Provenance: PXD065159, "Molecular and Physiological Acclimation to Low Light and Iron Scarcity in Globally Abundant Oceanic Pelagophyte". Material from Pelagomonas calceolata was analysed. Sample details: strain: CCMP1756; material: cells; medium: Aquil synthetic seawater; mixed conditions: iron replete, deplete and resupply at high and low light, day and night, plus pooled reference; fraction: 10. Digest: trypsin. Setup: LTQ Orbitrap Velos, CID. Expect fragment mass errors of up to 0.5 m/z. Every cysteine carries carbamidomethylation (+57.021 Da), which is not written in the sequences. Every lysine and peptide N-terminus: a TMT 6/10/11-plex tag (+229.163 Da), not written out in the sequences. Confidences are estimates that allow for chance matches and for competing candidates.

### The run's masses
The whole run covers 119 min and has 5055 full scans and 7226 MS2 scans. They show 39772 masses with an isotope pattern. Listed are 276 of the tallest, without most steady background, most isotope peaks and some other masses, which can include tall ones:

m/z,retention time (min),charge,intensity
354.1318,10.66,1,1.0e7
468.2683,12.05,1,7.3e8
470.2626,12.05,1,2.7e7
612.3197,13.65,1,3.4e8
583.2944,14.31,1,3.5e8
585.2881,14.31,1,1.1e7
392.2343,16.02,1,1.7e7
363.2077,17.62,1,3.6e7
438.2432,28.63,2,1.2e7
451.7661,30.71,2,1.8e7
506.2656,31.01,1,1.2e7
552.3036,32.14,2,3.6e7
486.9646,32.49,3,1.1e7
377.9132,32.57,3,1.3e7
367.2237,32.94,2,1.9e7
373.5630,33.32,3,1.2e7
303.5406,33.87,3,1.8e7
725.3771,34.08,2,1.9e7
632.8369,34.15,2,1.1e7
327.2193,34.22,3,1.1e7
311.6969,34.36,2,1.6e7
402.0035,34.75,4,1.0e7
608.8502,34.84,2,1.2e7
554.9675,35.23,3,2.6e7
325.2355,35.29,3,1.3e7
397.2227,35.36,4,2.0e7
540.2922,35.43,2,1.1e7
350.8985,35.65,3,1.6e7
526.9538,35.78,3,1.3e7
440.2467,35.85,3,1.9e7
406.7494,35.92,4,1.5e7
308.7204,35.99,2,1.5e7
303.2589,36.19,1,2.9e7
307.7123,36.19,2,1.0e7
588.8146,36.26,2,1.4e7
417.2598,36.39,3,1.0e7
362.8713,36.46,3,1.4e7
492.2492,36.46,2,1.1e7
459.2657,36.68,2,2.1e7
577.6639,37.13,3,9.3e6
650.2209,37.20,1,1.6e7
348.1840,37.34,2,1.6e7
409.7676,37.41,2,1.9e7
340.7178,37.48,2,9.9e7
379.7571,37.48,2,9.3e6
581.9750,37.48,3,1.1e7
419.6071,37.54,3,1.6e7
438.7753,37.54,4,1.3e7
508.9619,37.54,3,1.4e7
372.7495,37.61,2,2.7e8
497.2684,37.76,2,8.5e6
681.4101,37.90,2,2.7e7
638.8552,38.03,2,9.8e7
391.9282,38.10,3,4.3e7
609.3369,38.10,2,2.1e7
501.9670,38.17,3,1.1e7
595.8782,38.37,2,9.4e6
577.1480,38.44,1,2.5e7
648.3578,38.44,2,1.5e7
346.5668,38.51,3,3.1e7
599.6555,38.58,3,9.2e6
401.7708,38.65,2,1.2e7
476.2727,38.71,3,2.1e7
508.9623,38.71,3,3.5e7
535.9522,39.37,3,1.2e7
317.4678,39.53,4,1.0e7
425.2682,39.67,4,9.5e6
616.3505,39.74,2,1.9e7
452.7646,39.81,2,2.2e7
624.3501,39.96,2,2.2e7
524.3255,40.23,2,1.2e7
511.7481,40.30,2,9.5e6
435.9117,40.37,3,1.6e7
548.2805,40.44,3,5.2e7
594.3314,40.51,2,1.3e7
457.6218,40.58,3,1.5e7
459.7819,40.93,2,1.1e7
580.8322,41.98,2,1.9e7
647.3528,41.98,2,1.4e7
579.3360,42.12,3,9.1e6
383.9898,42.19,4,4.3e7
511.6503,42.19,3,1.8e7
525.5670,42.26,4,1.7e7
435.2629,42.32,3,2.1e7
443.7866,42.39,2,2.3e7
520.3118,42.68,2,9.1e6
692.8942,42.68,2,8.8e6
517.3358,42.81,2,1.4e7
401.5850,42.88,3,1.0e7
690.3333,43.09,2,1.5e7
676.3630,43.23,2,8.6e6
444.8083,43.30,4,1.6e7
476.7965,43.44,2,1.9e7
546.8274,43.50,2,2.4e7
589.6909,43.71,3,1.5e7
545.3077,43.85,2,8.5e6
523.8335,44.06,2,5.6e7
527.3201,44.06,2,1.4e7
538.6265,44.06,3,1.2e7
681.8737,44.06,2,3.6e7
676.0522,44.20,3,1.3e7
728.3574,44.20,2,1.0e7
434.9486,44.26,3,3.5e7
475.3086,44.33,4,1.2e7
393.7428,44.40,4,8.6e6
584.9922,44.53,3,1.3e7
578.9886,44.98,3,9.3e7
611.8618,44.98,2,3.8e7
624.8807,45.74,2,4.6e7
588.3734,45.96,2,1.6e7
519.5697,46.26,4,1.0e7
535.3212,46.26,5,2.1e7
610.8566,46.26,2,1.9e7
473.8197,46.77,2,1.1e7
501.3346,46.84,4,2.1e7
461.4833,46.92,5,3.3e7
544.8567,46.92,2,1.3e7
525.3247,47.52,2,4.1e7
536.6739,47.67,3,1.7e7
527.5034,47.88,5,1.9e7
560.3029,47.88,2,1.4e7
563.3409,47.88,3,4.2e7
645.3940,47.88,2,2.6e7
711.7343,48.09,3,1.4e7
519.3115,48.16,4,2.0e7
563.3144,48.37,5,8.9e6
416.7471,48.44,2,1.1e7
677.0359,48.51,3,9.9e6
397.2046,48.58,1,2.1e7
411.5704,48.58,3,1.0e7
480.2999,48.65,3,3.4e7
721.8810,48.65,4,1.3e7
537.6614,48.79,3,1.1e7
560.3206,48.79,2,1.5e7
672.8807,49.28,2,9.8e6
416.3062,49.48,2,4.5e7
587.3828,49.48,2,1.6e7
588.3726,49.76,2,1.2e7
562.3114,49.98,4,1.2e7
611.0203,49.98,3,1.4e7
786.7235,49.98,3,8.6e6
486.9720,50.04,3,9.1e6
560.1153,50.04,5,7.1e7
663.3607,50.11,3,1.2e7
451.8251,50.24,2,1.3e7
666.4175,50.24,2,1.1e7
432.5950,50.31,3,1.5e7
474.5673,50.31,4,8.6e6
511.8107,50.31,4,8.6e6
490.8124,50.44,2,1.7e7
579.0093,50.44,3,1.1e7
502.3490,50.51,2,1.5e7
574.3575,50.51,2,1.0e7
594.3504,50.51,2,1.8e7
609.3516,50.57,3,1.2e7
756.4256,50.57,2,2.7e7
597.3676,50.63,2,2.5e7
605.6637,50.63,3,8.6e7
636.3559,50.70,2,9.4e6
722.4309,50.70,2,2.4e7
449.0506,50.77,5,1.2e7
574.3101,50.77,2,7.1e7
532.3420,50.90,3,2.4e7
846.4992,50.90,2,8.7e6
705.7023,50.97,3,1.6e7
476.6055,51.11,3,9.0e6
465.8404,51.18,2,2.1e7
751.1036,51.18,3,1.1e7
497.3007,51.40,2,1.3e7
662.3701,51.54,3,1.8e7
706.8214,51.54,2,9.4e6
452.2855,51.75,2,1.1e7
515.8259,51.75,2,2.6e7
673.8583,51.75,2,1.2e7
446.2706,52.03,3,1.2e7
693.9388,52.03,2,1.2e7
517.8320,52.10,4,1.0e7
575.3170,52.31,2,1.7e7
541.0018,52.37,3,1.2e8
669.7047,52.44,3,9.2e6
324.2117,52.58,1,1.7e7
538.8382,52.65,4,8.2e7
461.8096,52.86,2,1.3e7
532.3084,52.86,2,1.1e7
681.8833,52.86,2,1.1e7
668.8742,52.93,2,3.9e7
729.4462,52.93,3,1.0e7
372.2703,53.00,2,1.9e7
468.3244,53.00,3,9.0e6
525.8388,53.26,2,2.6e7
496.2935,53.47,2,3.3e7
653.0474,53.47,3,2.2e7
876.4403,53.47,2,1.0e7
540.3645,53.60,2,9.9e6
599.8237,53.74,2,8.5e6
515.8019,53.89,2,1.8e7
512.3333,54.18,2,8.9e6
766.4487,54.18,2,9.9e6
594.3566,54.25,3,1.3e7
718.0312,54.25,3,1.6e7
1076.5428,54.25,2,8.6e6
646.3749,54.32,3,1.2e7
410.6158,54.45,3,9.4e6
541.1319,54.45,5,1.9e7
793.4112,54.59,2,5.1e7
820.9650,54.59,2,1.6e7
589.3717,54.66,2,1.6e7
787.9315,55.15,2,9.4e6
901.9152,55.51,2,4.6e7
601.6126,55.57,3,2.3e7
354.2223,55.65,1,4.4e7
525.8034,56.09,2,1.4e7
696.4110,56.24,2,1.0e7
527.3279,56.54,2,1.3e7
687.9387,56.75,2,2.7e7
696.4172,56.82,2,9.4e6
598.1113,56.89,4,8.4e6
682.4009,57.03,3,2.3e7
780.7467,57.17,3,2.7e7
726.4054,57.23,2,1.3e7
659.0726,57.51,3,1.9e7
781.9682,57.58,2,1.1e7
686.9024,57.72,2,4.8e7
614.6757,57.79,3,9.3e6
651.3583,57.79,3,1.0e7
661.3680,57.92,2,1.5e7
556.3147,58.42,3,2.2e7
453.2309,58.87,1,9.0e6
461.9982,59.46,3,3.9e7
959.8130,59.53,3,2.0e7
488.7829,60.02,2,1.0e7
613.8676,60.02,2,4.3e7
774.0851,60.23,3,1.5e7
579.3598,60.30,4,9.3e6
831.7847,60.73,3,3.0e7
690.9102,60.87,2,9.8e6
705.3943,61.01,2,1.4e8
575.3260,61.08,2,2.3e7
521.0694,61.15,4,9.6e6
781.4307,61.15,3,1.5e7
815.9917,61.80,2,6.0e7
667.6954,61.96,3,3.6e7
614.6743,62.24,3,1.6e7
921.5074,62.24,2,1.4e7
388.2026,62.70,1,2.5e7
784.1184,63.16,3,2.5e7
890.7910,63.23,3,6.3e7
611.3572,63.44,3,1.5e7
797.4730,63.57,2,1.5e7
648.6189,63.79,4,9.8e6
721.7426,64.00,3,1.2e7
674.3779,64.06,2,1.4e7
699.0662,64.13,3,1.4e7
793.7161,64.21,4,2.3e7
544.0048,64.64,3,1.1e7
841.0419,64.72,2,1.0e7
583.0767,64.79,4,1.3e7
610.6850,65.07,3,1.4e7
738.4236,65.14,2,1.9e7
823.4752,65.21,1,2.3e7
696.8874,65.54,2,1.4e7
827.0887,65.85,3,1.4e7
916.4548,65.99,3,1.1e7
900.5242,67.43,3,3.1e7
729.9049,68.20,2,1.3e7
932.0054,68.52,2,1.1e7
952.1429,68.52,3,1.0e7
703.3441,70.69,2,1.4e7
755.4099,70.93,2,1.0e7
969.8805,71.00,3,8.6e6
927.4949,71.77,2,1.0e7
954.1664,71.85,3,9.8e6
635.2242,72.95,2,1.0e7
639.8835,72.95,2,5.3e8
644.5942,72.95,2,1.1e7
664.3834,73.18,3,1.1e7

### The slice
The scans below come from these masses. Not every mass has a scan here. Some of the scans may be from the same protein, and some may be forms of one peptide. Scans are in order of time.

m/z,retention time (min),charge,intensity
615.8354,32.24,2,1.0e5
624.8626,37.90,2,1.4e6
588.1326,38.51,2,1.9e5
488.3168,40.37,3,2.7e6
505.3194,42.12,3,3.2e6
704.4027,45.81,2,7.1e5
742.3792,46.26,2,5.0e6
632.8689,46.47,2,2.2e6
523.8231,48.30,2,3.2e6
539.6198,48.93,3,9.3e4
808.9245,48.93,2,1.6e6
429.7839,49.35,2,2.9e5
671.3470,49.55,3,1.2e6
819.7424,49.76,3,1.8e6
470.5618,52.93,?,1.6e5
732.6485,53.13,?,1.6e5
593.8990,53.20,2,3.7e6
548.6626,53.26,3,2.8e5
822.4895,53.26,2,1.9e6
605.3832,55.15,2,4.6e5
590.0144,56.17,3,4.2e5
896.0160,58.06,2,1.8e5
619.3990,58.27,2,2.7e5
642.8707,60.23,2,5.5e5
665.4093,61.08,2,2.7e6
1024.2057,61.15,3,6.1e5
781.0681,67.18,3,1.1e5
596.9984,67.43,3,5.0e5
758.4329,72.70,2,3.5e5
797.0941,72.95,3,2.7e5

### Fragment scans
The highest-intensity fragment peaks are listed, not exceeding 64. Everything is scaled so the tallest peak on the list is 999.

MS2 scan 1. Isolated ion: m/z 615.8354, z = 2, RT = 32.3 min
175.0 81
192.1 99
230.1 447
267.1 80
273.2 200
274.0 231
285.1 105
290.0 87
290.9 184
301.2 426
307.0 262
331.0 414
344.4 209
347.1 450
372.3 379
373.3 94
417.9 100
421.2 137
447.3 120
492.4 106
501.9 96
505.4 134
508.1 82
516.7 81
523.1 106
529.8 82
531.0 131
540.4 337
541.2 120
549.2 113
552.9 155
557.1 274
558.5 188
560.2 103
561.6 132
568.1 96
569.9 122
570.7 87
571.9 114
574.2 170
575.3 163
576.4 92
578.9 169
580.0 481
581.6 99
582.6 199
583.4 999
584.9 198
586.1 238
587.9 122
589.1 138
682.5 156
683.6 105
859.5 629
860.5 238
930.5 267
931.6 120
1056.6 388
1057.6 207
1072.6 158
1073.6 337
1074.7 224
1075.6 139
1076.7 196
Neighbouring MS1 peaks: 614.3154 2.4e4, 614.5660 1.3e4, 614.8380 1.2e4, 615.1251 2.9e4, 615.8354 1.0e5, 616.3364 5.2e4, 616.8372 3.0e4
Call: AAPAAATSADR (near certain)
Protein: ubiquitinyl hydrolase 1 (PECAL_5P13780, A0A8J2WQS2)
Fragment ions:
ion	m/z
y5-NH3++	267.1
y2-NH3 or a1	273.2
b1	301.2
b2	372.3
b2 M+1	373.3
b4	540.4
b4 M+1	541.2
y5	549.2
b6	682.5
y9	859.5
y9 M+1	860.5
y10	930.5
y10 M+1	931.6
b10	1056.6
b10 M+1	1057.6

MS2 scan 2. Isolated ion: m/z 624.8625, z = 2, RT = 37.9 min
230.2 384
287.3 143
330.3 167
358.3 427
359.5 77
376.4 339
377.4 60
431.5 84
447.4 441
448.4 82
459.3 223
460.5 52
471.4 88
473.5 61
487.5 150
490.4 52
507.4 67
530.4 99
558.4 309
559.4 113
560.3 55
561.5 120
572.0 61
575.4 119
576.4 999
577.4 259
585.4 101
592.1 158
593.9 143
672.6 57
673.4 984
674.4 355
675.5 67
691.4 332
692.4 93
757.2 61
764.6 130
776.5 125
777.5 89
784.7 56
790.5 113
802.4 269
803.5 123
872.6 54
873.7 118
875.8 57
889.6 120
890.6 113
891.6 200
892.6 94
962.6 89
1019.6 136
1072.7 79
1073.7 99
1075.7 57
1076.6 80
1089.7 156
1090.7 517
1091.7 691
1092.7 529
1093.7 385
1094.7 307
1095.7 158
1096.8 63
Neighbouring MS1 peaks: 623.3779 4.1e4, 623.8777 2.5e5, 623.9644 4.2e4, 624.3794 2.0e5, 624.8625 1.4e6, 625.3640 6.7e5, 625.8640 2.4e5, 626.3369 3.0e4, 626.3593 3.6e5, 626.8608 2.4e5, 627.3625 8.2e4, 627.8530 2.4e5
Call: GATVDEAK (near certain)
Protein: YHYH domain-containing protein (PECAL_2P26110, A0A8J2SB93)
Fragment ions:
ion	m/z
b1	287.3
a2	330.3
b2	358.3
y1	376.4
y1 M+1	377.4
a3	431.5
y2	447.4
y2 M+1	448.4
b3	459.3
b3 M+1	460.5
a4	530.4
b4	558.4
y3	576.4
y3 M+1	577.4
b5	673.4
b5 M+1	674.4
y4	691.4
y4 M+1	692.4
y5	790.5
b6	802.4
b6 M+1	803.5
y6	891.6
y6 M+1	892.6
y7	962.6

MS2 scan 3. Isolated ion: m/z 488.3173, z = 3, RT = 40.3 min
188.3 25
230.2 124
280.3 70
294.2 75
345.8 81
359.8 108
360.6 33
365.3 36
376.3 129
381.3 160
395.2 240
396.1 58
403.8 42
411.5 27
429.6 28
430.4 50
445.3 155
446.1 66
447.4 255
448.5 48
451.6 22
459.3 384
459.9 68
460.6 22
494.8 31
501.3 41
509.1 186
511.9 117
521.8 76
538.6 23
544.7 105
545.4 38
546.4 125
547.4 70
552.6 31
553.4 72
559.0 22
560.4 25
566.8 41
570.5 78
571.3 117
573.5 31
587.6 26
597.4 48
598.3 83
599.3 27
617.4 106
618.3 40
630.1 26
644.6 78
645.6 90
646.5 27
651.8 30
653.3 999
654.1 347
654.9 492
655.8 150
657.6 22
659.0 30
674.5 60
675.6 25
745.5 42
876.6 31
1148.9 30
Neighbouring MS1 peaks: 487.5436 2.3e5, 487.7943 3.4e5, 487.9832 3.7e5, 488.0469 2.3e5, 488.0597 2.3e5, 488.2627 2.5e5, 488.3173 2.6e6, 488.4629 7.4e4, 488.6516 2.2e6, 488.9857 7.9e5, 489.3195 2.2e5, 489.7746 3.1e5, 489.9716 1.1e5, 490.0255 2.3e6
Call: KMAQVAK (near certain)
Protein: 40S ribosomal protein S6 (PCAL00307_LOCUS730, A0A7S3ZJK9)
Fragment ions:
ion	m/z
b2++	359.8
y1	376.3
b3++	395.2
y2	447.4
y2 M+1	448.5
b4++	459.3
b5++	509.1
b6++	544.7
y3	546.4
b1	587.6
y4	674.5
y4 M+1	675.6
y5	745.5
y6	876.6

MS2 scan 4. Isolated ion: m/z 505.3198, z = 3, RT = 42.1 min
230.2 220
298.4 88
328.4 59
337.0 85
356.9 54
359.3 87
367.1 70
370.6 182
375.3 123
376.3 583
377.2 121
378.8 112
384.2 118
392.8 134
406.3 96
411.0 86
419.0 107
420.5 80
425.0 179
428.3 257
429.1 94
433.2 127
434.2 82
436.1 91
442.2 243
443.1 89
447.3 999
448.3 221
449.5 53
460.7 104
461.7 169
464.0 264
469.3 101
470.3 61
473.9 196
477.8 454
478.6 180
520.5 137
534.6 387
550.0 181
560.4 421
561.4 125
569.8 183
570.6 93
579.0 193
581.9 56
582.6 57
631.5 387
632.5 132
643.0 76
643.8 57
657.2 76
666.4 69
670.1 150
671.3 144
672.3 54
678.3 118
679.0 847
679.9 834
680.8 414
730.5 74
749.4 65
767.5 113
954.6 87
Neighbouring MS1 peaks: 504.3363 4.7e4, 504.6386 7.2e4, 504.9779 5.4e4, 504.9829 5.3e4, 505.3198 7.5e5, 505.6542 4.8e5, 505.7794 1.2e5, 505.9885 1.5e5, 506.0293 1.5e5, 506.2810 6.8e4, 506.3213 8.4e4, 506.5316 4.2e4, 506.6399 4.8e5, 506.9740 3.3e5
Call: ERPATVALAK (near certain)
Protein: Uncharacterized protein (PECAL_1P09660, A0A8J2S7F2)
Fragment ions:
ion	m/z
b1	359.3
y1	376.3
y1 M+1	377.2
b5++	392.8
b6++	442.2
y2	447.3
y2 M+1	448.3
b7++	477.8
b8++	534.6
y3	560.4
y3 M+1	561.4
y4	631.5
y4 M+1	632.5
b4-NH3	666.4
y5	730.5
b7	954.6

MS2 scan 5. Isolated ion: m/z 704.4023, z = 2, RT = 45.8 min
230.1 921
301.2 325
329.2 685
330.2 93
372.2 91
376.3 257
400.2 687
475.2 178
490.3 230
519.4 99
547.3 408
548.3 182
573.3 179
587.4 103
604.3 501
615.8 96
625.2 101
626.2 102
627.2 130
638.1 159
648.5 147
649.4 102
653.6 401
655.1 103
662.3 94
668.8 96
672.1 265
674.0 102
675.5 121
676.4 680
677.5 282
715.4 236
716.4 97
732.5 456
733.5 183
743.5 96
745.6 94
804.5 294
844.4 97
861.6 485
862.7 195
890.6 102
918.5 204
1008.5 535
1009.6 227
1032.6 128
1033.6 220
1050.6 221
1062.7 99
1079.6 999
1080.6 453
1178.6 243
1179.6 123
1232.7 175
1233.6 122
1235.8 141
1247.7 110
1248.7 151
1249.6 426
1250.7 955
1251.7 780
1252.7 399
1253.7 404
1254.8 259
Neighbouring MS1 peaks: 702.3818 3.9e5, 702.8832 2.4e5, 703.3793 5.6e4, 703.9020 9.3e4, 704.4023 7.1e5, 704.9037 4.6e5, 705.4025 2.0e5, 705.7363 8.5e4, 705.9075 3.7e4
Call: VAFEQNNK (near certain)
Protein: Uncharacterized protein (PCAL00307_LOCUS16980, A0A7S4A2A4)
Fragment ions:
ion	m/z
a1	301.2
b1	329.2
a2	372.2
y1	376.3
b2	400.2
y2	490.3
a3	519.4
b3	547.3
b3 M+1	548.3
y3	604.3
b4	676.4
b4 M+1	677.5
y4	732.5
y4 M+1	733.5
b5	804.5
y5-NH3	844.4
y5	861.6
y5 M+1	862.7
b6	918.5
y6	1008.5
y6 M+1	1009.6
b7	1032.6
y7	1079.6
y7 M+1	1080.6

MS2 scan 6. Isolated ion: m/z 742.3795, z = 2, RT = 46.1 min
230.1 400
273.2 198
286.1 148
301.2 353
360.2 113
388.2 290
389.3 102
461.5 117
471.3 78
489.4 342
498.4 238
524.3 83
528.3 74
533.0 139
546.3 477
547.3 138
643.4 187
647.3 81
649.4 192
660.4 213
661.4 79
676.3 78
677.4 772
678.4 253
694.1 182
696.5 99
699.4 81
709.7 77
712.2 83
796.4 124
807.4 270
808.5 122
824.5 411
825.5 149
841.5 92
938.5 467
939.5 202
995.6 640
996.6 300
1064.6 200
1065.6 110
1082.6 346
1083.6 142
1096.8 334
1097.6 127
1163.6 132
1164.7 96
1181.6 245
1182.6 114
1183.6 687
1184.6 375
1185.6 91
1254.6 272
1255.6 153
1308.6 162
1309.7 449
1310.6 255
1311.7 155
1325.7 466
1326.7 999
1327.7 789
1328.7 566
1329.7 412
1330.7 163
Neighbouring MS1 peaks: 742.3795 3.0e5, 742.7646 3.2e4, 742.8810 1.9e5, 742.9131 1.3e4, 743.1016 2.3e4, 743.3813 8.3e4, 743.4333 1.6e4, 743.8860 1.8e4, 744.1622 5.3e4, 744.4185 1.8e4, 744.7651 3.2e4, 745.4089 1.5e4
Call: ASTGMFNGSVQR (near certain)
Protein: Fructose-1,6-bisphosphatase, cytosolic (PECAL_4P11220, A0A8J2SNW5)
Fragment ions:
ion	m/z
a1	273.2
y2-NH3	286.1
b1	301.2
a2	360.2
b2	388.2
b2 M+1	389.3
y4 or b3	489.4
y9++	498.4
y5 or b4	546.3
y6-NH3	643.4
a5	649.4
y6	660.4
y6 M+1	661.4
b5	677.4
b5 M+1	678.4
a6	796.4
y7	807.4
y7 M+1	808.5
b6	824.5
b6 M+1	825.5
y8	938.5
y8 M+1	939.5
y9 or b8	995.6
b9-H2O	1064.6
b9	1082.6
b9 M+1	1083.6
y10	1096.8
y10 M+1	1097.6
b10-H2O	1163.6
b10	1181.6
b10 M+1	1182.6
y11	1183.6
y11 M+1	1184.6
b11	1309.7
b11 M+1	1310.6

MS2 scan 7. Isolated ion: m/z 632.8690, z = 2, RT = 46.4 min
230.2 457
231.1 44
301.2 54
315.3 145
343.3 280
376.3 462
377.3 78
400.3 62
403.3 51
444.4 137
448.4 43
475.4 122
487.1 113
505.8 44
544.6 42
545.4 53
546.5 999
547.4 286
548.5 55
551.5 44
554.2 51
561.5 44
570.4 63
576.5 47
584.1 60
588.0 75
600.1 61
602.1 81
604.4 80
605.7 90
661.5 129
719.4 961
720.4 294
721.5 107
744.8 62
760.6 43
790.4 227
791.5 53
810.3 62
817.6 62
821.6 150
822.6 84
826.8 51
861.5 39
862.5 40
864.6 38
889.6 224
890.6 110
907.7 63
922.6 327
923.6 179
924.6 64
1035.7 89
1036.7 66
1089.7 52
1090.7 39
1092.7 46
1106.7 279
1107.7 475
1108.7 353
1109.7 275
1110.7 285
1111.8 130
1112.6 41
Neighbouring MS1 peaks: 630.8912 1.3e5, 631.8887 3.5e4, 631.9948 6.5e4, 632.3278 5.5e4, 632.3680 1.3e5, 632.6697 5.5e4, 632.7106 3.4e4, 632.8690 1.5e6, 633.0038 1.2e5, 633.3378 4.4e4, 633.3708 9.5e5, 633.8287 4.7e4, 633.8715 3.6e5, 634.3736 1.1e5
Call: LTCDAVK (near certain)
Protein: Uncharacterized protein (PECAL_2P28370, A0A8J2WIC1)
Fragment ions:
ion	m/z
a1	315.3
b1	343.3
y1	376.3
y1 M+1	377.3
b2	444.4
y2	475.4
y3	546.5
y3 M+1	547.4
a3	576.5
b3	604.4
y4	661.5
b4	719.4
b4 M+1	720.4
b5	790.4
b5 M+1	791.5
y5	821.6
y5 M+1	822.6
a6	861.5
b6	889.6
b6 M+1	890.6
y6	922.6
y6 M+1	923.6

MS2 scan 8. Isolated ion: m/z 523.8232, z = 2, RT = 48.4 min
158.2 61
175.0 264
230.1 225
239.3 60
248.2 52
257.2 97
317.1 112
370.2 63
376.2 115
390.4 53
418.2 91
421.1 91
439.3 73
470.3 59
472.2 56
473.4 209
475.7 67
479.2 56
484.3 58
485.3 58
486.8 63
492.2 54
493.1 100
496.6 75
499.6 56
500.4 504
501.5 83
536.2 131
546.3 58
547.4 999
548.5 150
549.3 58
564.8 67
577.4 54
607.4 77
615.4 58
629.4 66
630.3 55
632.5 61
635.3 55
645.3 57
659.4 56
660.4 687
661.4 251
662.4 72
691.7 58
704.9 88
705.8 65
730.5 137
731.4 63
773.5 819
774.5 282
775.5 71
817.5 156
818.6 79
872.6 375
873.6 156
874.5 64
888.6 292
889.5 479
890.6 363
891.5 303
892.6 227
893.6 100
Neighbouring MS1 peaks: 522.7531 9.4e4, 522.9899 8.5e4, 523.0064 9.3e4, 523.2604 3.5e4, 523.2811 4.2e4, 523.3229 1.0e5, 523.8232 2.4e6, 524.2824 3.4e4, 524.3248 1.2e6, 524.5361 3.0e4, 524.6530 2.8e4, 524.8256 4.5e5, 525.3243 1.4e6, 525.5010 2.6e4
Call: STELLVR (near certain)
Protein: Histone H3 (PECAL_4P08210, A0A8J2SMC0)
Fragment ions:
ion	m/z
y1	175.0
y2-NH3	257.2
b1	317.1
y3-NH3	370.2
a2	390.4
b2	418.2
y4	500.4
y4 M+1	501.5
b3	547.4
b3 M+1	548.5
y5	629.4
b4	660.4
b4 M+1	661.4
y6	730.5
y6 M+1	731.4
b5	773.5
b5 M+1	774.5
b6	872.6
b6 M+1	873.6

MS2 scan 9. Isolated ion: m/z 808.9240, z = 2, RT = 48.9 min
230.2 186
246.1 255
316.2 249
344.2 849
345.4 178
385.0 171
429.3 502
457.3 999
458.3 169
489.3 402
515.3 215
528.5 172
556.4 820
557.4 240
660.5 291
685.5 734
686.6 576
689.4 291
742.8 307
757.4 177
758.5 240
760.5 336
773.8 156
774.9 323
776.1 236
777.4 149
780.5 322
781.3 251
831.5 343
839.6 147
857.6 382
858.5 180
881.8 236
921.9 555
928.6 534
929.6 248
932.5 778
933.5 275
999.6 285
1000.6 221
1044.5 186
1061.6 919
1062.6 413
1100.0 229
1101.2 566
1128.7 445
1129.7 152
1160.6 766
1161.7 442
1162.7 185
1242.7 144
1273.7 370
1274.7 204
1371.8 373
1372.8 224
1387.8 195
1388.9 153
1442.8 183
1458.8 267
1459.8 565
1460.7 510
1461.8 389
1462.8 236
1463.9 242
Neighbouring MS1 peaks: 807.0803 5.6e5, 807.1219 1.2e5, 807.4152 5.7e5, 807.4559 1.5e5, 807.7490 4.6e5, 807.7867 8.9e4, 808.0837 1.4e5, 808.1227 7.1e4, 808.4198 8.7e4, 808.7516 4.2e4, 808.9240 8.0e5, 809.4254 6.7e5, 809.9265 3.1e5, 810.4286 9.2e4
Call: NLVETAAAENEAR (near certain)
Protein: FACT complex subunit SSRP1 (PECAL_5P11250, A0A8J2WQK6)
Fragment ions:
ion	m/z
y2	246.1
a1	316.2
b1	344.2
a2	429.3
b2	457.3
b2 M+1	458.3
y4	489.3
a3	528.5
b3	556.4
b3 M+1	557.4
b4	685.5
y6	689.4
a5	758.5
y7	760.5
y8	831.5
b6-H2O	839.6
b6	857.6
b6 M+1	858.5
b7	928.6
b7 M+1	929.6
y9	932.5
y9 M+1	933.5
b8	999.6
b8 M+1	1000.6
y10-NH3	1044.5
y10	1061.6
y10 M+1	1062.6
b9	1128.7
b9 M+1	1129.7
y11	1160.6
y11 M+1	1161.7
b10	1242.7
y12	1273.7
y12 M+1	1274.7
b11	1371.8
b11 M+1	1372.8
b12	1442.8

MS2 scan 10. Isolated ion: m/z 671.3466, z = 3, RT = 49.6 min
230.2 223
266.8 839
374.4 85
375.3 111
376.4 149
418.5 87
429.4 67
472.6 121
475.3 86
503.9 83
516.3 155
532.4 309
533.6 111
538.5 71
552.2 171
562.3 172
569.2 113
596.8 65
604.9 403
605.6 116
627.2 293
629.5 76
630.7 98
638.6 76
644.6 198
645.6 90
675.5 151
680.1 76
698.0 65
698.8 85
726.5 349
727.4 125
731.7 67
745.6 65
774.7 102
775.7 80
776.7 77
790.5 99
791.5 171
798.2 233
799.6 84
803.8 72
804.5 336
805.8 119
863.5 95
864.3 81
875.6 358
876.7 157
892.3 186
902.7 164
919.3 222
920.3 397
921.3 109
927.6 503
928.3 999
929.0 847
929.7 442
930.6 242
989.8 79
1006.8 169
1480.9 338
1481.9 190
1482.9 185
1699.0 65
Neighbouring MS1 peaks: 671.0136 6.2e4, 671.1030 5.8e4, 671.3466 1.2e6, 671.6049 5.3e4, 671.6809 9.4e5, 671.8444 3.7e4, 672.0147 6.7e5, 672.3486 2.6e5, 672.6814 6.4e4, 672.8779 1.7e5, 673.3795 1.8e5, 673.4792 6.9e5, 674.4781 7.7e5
Call: GMGSLEAMSQGSDKR (near certain)
Protein: Inosine-5'-monophosphate dehydrogenase (PCAL00307_LOCUS10265, A0A7S3ZV33)
Fragment ions:
ion	m/z
y2++	266.8
b2	418.5
b7-H2O++	429.4
b3	475.3
y7++ or b8++	503.9
y2	532.4
y2 M+1	533.6
b9-H2O++	538.5
b4	562.3
y8++	569.2
y9++	604.9
y3-H2O	629.5
b5	675.5
b13-H2O++	731.7
y5	791.5
y13++	798.2
b6	804.5
y14++	863.5
b7	875.6
b7 M+1	876.7
b14++ or y6	919.3
y7 or b8	1006.8
b13	1480.9
b13 M+1	1481.9

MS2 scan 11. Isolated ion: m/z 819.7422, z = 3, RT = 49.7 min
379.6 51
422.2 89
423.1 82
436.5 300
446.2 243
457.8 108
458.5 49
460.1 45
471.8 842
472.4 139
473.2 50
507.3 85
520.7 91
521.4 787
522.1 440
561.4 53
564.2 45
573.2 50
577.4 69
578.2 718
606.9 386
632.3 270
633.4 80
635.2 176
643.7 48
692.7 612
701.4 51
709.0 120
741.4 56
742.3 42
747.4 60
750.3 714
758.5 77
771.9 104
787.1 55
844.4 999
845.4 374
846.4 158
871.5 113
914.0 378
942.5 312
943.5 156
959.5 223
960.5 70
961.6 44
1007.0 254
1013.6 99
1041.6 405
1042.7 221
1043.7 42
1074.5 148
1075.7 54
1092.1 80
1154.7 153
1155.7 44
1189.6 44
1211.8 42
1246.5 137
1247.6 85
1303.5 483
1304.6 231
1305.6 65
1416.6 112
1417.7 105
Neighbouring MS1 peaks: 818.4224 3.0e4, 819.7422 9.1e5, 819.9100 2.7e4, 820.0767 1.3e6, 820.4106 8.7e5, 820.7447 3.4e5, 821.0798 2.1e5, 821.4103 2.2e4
Call: RGGGGSGLAVIGGDDDPDADAVTR (near certain)
Protein: SEP domain-containing protein (PCAL00307_LOCUS11391, A0A7S3ZWE3)
Fragment ions:
ion	m/z
b7++	379.6
b8++	436.5
y4	446.2
b9++	471.8
b10++	521.4
y5	561.4
b11++	578.2
y6	632.3
y6 M+1	633.4
b13++	635.2
b14++	692.7
b6	701.4
y14++	709.0
y7	747.4
b15++	750.3
y8	844.4
y8 M+1	845.4
b8	871.5
b9	942.5
b9 M+1	943.5
y9	959.5
y9 M+1	960.5
b20++	1007.0
a10	1013.6
b10	1041.6
b10 M+1	1042.7
y10	1074.5
b11	1154.7
b11 M+1	1155.7
y11	1189.6
b12	1211.8
y12	1246.5
y12 M+1	1247.6
y13	1303.5
y13 M+1	1304.6
y14	1416.6
y14 M+1	1417.7

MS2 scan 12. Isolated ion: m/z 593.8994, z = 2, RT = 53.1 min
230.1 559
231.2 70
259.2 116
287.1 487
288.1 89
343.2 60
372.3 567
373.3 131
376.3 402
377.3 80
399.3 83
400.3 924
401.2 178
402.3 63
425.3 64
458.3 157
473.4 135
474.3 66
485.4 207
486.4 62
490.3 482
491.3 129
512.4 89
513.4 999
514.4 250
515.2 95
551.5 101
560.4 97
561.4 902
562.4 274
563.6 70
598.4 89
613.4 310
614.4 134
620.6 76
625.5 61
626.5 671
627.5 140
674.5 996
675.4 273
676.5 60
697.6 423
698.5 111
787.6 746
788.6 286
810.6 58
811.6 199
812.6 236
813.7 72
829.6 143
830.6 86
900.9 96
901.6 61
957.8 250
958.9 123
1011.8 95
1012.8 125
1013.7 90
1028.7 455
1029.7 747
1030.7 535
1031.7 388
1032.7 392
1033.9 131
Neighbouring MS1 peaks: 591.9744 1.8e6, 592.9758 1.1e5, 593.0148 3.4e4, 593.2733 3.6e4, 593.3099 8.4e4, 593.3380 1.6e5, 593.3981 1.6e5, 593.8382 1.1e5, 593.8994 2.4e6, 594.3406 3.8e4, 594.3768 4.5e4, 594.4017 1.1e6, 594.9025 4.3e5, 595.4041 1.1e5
Call: GIILANK (near certain)
Protein: non-specific serine/threonine protein kinase (PECAL_1P00180, A0A8J2S556)
Fragment ions:
ion	m/z
a1	259.2
b1	287.1
a2	372.3
y1	376.3
y1 M+1	377.3
b2	400.3
b2 M+1	401.2
y2-NH3	473.4
a3	485.4
y2	490.3
y2 M+1	491.3
b3	513.4
b3 M+1	514.4
y3	561.4
y3 M+1	562.4
a4	598.4
b4	626.5
b4 M+1	627.5
y4	674.5
y4 M+1	675.4
b5	697.6
b5 M+1	698.5
y5	787.6
y5 M+1	788.6
b6	811.6

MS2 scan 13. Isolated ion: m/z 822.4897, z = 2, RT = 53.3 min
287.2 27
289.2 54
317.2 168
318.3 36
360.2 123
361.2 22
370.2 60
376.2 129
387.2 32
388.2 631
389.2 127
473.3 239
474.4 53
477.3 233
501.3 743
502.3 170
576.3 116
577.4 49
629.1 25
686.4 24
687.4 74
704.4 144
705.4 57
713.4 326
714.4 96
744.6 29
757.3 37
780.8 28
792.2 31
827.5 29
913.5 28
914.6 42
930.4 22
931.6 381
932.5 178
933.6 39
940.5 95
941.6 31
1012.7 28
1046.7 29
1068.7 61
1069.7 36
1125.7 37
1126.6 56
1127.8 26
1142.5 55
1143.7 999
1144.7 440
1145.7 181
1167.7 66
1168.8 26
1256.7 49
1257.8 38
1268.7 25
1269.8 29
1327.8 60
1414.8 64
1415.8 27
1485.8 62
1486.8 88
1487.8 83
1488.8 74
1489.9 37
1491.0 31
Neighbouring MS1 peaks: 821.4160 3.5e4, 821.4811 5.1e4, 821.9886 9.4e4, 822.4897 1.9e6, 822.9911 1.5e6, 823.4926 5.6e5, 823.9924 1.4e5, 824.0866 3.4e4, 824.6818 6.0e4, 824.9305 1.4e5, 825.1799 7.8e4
Call: SAIPDNIQVTK (near certain)
Protein: Transcription factor CBF/NF-Y/archaeal histone domain-containing protein (PCAL00307_LOCUS3397, A0A7S3ZMW5)
Fragment ions:
ion	m/z
a1	289.2
b1	317.2
a2	360.2
b2-H2O	370.2
y1	376.2
b2	388.2
b2 M+1	389.2
a3	473.3
y2	477.3
b3	501.3
b3 M+1	502.3
y3	576.3
y3 M+1	577.4
y4-H2O	686.4
y4-NH3	687.4
y4	704.4
y4 M+1	705.4
b5	713.4
b5 M+1	714.4
b6	827.5
y6-H2O	913.5
y6-NH3	914.6
y6	931.6
y6 M+1	932.5
b7	940.5
b7 M+1	941.6
y7	1046.7
b8	1068.7
b8 M+1	1069.7
y8-H2O	1125.7
y8-NH3	1126.6
y8-NH3 M+1	1127.8
y8	1143.7
y8 M+1	1144.7
b9	1167.7
b9 M+1	1168.8
y9	1256.7
y9 M+1	1257.8
b10	1268.7
y10	1327.8

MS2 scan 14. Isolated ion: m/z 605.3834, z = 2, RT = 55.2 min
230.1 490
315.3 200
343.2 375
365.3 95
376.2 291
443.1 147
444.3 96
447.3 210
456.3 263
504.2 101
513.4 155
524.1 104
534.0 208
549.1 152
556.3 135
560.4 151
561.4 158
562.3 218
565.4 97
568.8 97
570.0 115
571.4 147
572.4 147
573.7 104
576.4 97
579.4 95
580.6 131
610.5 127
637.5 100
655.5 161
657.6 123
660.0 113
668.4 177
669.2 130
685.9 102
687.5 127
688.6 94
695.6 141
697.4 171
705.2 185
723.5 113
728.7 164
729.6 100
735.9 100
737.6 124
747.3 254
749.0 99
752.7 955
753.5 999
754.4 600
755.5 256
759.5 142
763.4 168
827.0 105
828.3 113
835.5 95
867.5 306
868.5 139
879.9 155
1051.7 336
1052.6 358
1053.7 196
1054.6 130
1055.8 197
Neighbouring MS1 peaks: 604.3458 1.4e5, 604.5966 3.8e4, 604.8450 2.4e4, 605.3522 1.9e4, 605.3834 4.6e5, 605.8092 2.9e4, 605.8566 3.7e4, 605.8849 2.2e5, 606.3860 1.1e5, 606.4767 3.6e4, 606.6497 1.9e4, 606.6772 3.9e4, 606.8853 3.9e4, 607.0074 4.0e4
Call: LLGSYAK (very likely); alternatively LIGSYAK (long shot)
The sequence fits with Ile and with Leu.
Protein: D-lactate dehydrogenase (cytochrome) (PCAL00307_LOCUS300, A0A7S3ZJ61)
Fragment ions, assuming the first:
ion	m/z
a1	315.3
b1	343.2
y1	376.2
y2	447.3
b2	456.3
b3	513.4
y3	610.5
y4	697.4
y5	754.4
y5 M+1	755.5
b5	763.4
y6	867.5
y6 M+1	868.5

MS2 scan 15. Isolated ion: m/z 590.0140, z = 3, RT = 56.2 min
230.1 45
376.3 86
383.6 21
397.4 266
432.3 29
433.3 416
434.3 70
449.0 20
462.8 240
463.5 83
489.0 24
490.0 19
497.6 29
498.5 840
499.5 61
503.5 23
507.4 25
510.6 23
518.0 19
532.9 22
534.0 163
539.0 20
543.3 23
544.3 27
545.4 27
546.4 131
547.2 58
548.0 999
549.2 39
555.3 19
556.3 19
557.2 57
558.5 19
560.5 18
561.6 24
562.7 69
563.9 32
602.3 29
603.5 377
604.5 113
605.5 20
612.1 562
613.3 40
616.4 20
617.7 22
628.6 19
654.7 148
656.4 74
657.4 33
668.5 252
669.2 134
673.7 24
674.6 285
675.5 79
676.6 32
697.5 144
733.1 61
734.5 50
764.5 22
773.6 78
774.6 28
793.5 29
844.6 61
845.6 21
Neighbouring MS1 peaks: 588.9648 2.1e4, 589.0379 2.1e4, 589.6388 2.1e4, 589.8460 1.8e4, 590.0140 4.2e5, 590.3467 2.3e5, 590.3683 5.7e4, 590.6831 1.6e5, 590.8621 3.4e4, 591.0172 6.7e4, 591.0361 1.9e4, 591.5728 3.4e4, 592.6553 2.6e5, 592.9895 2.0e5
Call: QNALHMAVAGLGK (near certain)
Protein: Uncharacterized protein (PECAL_1P09660, A0A8J2S7F2)
Fragment ions:
ion	m/z
y1	376.3
b5++	397.4
y2	433.3
y2 M+1	434.3
b6++	462.8
b7++	498.5
b3	543.3
y3	546.4
y3 M+1	547.2
b8++	548.0
y4	603.5
y4 M+1	604.5
b10++	612.1
b4	656.4
b4 M+1	657.4
b11++	668.5
y5	674.6
y5 M+1	675.5
y6	773.6
y6 M+1	774.6
b5	793.5
y7	844.6
y7 M+1	845.6

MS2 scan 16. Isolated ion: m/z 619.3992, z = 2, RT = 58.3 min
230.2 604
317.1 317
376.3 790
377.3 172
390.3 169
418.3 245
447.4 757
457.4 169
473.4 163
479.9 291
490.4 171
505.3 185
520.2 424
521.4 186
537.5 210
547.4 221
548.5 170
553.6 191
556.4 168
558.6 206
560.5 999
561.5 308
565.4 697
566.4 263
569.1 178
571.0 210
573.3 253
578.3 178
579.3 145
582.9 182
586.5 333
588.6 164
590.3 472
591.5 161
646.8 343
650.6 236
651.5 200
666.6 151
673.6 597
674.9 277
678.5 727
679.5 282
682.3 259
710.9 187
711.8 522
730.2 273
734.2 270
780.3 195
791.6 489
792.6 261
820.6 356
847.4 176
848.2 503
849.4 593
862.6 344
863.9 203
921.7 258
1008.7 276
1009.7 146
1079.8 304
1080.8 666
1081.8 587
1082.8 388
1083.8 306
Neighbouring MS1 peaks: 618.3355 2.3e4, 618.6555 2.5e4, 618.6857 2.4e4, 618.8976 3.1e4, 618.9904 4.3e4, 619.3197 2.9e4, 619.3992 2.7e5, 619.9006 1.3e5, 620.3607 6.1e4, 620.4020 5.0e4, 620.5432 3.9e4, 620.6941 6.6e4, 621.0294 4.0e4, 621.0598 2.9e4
Call: STFILAK (near certain)
Protein: Uncharacterized protein (PECAL_1P03930, A0A8J2WSR6)
Fragment ions:
ion	m/z
b1	317.1
y1	376.3
y1 M+1	377.3
a2	390.3
b2	418.3
y2	447.4
a3	537.5
b3-H2O	547.4
y3	560.5
y3 M+1	561.5
b3	565.4
b3 M+1	566.4
y4	673.6
b4	678.5
b4 M+1	679.5
b5	791.6
b5 M+1	792.6
y5	820.6
b6	862.6
y6	921.7

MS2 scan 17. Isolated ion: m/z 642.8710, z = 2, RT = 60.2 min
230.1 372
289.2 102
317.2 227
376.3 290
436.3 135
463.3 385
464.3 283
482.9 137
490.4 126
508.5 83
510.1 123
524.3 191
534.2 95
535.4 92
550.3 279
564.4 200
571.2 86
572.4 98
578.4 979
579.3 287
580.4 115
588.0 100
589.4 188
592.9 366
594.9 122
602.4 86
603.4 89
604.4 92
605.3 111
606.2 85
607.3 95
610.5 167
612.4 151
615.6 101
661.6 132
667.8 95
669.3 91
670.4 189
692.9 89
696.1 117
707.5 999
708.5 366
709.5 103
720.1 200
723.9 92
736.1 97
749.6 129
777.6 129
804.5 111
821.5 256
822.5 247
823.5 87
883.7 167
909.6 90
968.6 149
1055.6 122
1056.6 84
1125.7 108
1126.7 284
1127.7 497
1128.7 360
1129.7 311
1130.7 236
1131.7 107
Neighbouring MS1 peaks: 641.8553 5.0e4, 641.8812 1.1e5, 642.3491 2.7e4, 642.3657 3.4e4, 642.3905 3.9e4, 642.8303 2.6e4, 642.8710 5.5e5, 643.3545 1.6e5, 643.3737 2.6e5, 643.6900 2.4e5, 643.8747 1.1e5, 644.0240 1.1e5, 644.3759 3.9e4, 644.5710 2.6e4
Call: SFNPFSK (near certain)
Protein: Uncharacterized protein (PECAL_1P10180, A0A8J2WTC6)
Fragment ions:
ion	m/z
a1	289.2
b1	317.2
y1	376.3
a2	436.3
y2	463.3
b2	464.3
a3	550.3
b3	578.4
b3 M+1	579.3
y3	610.5
y4	707.5
y4 M+1	708.5
b5-H2O or y5-NH3	804.5
y5	821.5
b6	909.6
y6	968.6

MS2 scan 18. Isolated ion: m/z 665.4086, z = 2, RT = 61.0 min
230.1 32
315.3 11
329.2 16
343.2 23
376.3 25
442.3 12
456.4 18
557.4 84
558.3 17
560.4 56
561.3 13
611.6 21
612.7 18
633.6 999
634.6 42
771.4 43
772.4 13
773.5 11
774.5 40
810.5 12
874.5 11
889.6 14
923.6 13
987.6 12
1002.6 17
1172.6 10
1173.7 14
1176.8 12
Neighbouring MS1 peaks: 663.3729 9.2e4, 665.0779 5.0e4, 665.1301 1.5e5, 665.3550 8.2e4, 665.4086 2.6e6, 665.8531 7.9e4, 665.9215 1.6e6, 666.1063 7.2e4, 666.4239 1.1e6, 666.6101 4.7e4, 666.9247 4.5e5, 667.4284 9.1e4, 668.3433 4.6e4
Call: LITPIM[Oxidation]LQR (toss-up)
Protein: 40S ribosomal protein S6 (PCAL00307_LOCUS730, A0A7S3ZJK9), if the peptide is right
Fragment ions:
ion	m/z
b1	343.2
b3	557.4
b3 M+1	558.3

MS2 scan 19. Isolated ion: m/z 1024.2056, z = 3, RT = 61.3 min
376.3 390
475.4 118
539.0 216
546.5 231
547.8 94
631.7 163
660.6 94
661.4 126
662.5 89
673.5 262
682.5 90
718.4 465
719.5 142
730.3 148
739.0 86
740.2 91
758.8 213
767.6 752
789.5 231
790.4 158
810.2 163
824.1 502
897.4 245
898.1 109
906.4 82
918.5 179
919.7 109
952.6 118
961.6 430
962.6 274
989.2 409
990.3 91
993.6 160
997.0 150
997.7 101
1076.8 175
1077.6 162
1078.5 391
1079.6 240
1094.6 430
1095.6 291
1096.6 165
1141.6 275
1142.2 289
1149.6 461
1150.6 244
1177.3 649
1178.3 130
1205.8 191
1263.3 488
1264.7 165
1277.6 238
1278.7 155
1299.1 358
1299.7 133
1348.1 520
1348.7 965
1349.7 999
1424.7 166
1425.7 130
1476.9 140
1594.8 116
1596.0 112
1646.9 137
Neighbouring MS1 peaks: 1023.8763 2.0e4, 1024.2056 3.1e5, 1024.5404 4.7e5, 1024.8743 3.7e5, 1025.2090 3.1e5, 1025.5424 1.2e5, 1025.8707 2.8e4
Call: LAHNQEATPATLGLFQACEAGDAVK (near certain)
Protein: Uncharacterized protein (PECAL_1P09660, A0A8J2S7F2)
Fragment ions:
ion	m/z
y1	376.3
y2	475.4
y3	546.5
b8++	547.8
b10++	631.7
y4	661.4
b11++	682.5
y5	718.4
y5 M+1	719.5
b12++	739.0
b13++	767.6
y6	789.5
b14++	824.1
b15++	897.4
y7	918.5
y7 M+1	919.7
b16-H2O++	952.6
b16++	961.6
y17++	989.2
b7	993.6
b17++	997.0
y8	1078.5
y8 M+1	1079.6
b8	1094.6
b8 M+1	1095.6
b19++	1141.6
y9	1149.6
y9 M+1	1150.6
b20++	1177.3
b21++	1205.8
b22++	1263.3
y10	1277.6
y10 M+1	1278.7
b23++	1299.1
b24++	1348.1
y11	1424.7
y11 M+1	1425.7
b12	1476.9
y13	1594.8
y13 M+1	1596.0
b14	1646.9

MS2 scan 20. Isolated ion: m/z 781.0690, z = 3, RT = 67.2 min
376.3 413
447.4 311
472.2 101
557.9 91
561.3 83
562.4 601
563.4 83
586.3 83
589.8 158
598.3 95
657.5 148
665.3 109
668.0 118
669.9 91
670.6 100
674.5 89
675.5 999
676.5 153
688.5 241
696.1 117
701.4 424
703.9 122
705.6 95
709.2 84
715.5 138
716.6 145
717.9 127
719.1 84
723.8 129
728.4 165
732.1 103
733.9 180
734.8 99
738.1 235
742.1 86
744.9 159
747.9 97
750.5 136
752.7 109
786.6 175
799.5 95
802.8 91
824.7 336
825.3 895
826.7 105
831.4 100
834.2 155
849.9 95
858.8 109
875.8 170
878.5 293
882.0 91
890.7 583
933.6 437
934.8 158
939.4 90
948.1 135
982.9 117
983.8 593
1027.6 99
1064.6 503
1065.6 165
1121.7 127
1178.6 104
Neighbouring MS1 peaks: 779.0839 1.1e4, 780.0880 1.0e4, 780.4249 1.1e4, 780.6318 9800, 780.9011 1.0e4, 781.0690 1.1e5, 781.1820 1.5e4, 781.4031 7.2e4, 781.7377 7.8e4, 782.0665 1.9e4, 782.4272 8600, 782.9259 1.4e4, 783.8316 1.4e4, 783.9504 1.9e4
Call: QLDEAFMGGCQSILDAK (near certain)
Protein: Uncharacterized protein (PCAL00307_LOCUS8943, A0A7S3ZTI5)
Fragment ions:
ion	m/z
y1	376.3
y2	447.4
b8++	561.3
y3	562.4
y3 M+1	563.4
b3	586.3
b9++	589.8
y4-H2O	657.5
b10++	669.9
y4	675.5
y4 M+1	676.5
b4	715.5
b11++	733.9
b5	786.6
b13++	834.2
y6	875.8
y14++	878.5
b14++	890.7
b6	933.6
b15++	948.1
b16++	983.8
b7	1064.6
b7 M+1	1065.6
b8	1121.7
b9	1178.6

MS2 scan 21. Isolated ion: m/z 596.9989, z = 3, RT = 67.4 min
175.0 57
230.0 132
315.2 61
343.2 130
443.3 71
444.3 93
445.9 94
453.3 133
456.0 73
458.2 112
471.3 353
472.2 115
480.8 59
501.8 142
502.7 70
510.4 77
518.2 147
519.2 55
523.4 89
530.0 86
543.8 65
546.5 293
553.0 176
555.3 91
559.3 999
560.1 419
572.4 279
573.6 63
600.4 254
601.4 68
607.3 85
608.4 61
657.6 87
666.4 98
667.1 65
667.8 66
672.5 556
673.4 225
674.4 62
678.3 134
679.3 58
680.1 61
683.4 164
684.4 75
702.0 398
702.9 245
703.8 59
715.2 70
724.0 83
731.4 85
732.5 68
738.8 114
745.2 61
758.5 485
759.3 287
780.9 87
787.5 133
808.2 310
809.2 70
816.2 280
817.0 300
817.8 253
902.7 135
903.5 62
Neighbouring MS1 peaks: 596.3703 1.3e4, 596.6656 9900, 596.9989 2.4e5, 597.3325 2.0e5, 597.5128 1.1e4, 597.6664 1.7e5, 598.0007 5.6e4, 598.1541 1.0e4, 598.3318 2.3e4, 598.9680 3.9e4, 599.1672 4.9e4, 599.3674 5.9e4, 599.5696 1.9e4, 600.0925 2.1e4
Call: LQEMRDDLTALVR (near certain)
Protein: Cation/H+ exchanger transmembrane domain-containing protein (PECAL_5P28560, A0A8J2SYW5)
Fragment ions:
ion	m/z
y1	175.0
a1	315.2
b1	343.2
b5++	444.3
b2-H2O	453.3
y4	458.2
b2	471.3
b2 M+1	472.2
b6++	501.8
y9++	530.0
y5	559.3
a3	572.4
b3	600.4
b3 M+1	601.4
b9++	666.4
y6	672.5
y6 M+1	673.4
b10++	702.0
y12++	724.0
b4	731.4
b11++	758.5
y7	787.5
b12++	808.2

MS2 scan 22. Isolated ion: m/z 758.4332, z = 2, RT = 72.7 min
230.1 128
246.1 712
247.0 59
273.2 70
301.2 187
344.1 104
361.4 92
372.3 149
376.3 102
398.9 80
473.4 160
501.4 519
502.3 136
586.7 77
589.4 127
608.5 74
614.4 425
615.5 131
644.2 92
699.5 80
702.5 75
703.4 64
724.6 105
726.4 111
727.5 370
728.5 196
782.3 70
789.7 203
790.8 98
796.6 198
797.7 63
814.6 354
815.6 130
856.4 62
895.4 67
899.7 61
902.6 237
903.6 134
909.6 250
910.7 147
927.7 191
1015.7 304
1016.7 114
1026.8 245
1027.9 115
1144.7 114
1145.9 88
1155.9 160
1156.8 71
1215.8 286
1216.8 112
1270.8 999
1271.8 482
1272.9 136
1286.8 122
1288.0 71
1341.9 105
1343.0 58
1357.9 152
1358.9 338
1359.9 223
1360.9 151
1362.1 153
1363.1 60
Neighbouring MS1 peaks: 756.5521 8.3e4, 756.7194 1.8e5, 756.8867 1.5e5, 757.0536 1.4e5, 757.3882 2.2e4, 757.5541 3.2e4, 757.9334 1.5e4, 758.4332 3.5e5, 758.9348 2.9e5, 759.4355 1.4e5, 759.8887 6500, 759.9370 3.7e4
Call: AAELLSLVEDAR (near certain)
Protein: Protein kinase domain-containing protein (PECAL_1P05470, A0A8J2WRB9)
Fragment ions:
ion	m/z
y2	246.1
a1	273.2
b1	301.2
y3-NH3 or a2	344.1
y3	361.4
b2	372.3
a3	473.4
b3	501.4
b3 M+1	502.3
y5	589.4
y11++	608.5
b4	614.4
b4 M+1	615.5
a5	699.5
y6	702.5
b5	727.5
b5 M+1	728.5
b6-H2O	796.6
b6-H2O M+1	797.7
b6	814.6
b6 M+1	815.6
a7	899.7
y8	902.6
y8 M+1	903.6
b7-H2O	909.6
b7-H2O M+1	910.7
b7	927.7
y9	1015.7
y9 M+1	1016.7
b8	1026.8
b8 M+1	1027.9
y10	1144.7
y10 M+1	1145.9
b9	1155.9
b9 M+1	1156.8
y11	1215.8
y11 M+1	1216.8
b10	1270.8
b10 M+1	1271.8
b11	1341.9
b11 M+1	1343.0

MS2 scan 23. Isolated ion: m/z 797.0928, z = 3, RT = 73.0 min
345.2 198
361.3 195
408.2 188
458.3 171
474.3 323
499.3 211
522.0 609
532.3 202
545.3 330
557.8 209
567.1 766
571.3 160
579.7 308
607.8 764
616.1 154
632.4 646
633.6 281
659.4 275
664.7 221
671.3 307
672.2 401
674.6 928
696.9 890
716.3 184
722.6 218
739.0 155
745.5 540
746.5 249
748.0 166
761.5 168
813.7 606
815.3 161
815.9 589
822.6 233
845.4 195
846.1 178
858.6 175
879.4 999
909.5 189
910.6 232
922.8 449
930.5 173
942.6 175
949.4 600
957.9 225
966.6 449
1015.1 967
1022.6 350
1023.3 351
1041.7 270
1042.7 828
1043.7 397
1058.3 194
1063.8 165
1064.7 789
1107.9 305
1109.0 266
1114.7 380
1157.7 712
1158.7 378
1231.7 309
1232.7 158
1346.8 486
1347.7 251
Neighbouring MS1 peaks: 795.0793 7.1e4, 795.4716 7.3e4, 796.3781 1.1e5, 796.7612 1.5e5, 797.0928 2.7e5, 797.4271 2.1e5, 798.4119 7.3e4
Call: VGLCGVDDSVDPSLLSAIVSR via the M+1 peak (near certain)
Protein: GTP cyclohydrolase II (PECAL_6P18110, A0A8J2T0R7)
Fragment ions:
ion	m/z
y3	361.3
y4	474.3
b3	499.3
y10++	522.0
y5	545.3
y11++	579.7
y6	632.4
y6 M+1	633.6
b4	659.4
b12++	722.6
y7	745.5
y7 M+1	746.5
b14-H2O++	813.7
b14++	822.6
y8	858.6
b15++	879.4
b16++	922.8
b7	930.5
y10	1042.7
y10 M+1	1043.7
b20++	1107.9
y11	1157.7
y11 M+1	1158.7
b10	1231.7
b10 M+1	1232.7
b11	1346.8
b11 M+1	1347.7

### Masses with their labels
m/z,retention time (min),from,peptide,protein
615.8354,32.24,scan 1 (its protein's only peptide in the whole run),AAPAAATSADR,ubiquitinyl hydrolase 1 (A0A8J2WQS2) (rests on one peptide)
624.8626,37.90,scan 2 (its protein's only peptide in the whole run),GATVDEAK,YHYH domain-containing protein (A0A8J2SB93) (rests on one peptide)
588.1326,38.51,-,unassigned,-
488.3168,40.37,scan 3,KMAQVAK,40S ribosomal protein S6 (A0A7S3ZJK9)
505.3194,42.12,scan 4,ERPATVALAK,Uncharacterized protein (A0A8J2S7F2)
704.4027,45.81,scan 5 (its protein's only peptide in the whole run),VAFEQNNK,Uncharacterized protein (A0A7S4A2A4) (rests on one peptide)
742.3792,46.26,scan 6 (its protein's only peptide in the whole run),ASTGMFNGSVQR,"Fructose-1,6-bisphosphatase, cytosolic (A0A8J2SNW5) (rests on one peptide)"
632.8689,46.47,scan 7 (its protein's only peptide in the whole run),LTCDAVK,Uncharacterized protein (A0A8J2WIC1) (rests on one peptide)
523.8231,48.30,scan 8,STELLVR,Histone H3 (A0A8J2SMC0)
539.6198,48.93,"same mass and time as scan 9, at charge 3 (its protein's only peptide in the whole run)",NLVETAAAENEAR,FACT complex subunit SSRP1 (A0A8J2WQK6) (rests on one peptide)
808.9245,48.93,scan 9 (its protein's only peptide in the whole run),NLVETAAAENEAR,FACT complex subunit SSRP1 (A0A8J2WQK6) (rests on one peptide)
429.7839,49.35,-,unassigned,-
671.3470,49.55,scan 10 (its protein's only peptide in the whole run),GMGSLEAMSQGSDKR,Inosine-5'-monophosphate dehydrogenase (A0A7S3ZV33) (rests on one peptide)
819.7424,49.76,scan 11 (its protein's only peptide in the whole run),RGGGGSGLAVIGGDDDPDADAVTR,SEP domain-containing protein (A0A7S3ZWE3) (rests on one peptide)
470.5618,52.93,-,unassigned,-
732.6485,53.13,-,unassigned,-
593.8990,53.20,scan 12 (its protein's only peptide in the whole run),GIILANK,non-specific serine/threonine protein kinase (A0A8J2S556) (rests on one peptide)
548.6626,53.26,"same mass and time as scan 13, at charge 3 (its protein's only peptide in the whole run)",SAIPDNIQVTK,Transcription factor CBF/NF-Y/archaeal histone domain-containing protein (A0A7S3ZMW5) (rests on one peptide)
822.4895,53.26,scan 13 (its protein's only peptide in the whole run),SAIPDNIQVTK,Transcription factor CBF/NF-Y/archaeal histone domain-containing protein (A0A7S3ZMW5) (rests on one peptide)
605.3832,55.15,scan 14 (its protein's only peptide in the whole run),LLGSYAK,D-lactate dehydrogenase (cytochrome) (A0A7S3ZJ61) (rests on one peptide)
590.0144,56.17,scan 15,QNALHMAVAGLGK,Uncharacterized protein (A0A8J2S7F2)
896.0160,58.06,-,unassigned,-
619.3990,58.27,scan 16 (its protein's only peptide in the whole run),STFILAK,Uncharacterized protein (A0A8J2WSR6) (rests on one peptide)
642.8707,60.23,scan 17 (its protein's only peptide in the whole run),SFNPFSK,Uncharacterized protein (A0A8J2WTC6) (rests on one peptide)
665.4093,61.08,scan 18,LITPIM[Oxidation]LQR (uncertain),"40S ribosomal protein S6 (A0A7S3ZJK9), if the peptide is right"
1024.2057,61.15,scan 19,LAHNQEATPATLGLFQACEAGDAVK,Uncharacterized protein (A0A8J2S7F2)
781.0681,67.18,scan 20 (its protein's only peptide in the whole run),QLDEAFMGGCQSILDAK,Uncharacterized protein (A0A7S3ZTI5) (rests on one peptide)
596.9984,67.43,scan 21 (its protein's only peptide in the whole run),LQEMRDDLTALVR,Cation/H+ exchanger transmembrane domain-containing protein (A0A8J2SYW5) (rests on one peptide)
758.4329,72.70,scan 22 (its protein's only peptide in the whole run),AAELLSLVEDAR,Protein kinase domain-containing protein (A0A8J2WRB9) (rests on one peptide)
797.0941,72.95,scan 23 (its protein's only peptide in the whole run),VGLCGVDDSVDPSLLSAIVSR via the M+1 peak,GTP cyclohydrolase II (A0A8J2T0R7) (rests on one peptide)

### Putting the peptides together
- Scans 4, 15 and 19: 3 peptides of Uncharacterized protein (PECAL_1P09660, A0A8J2S7F2). These scans cover residues 16-40, 171-183 and 239-248 of its 294 residues.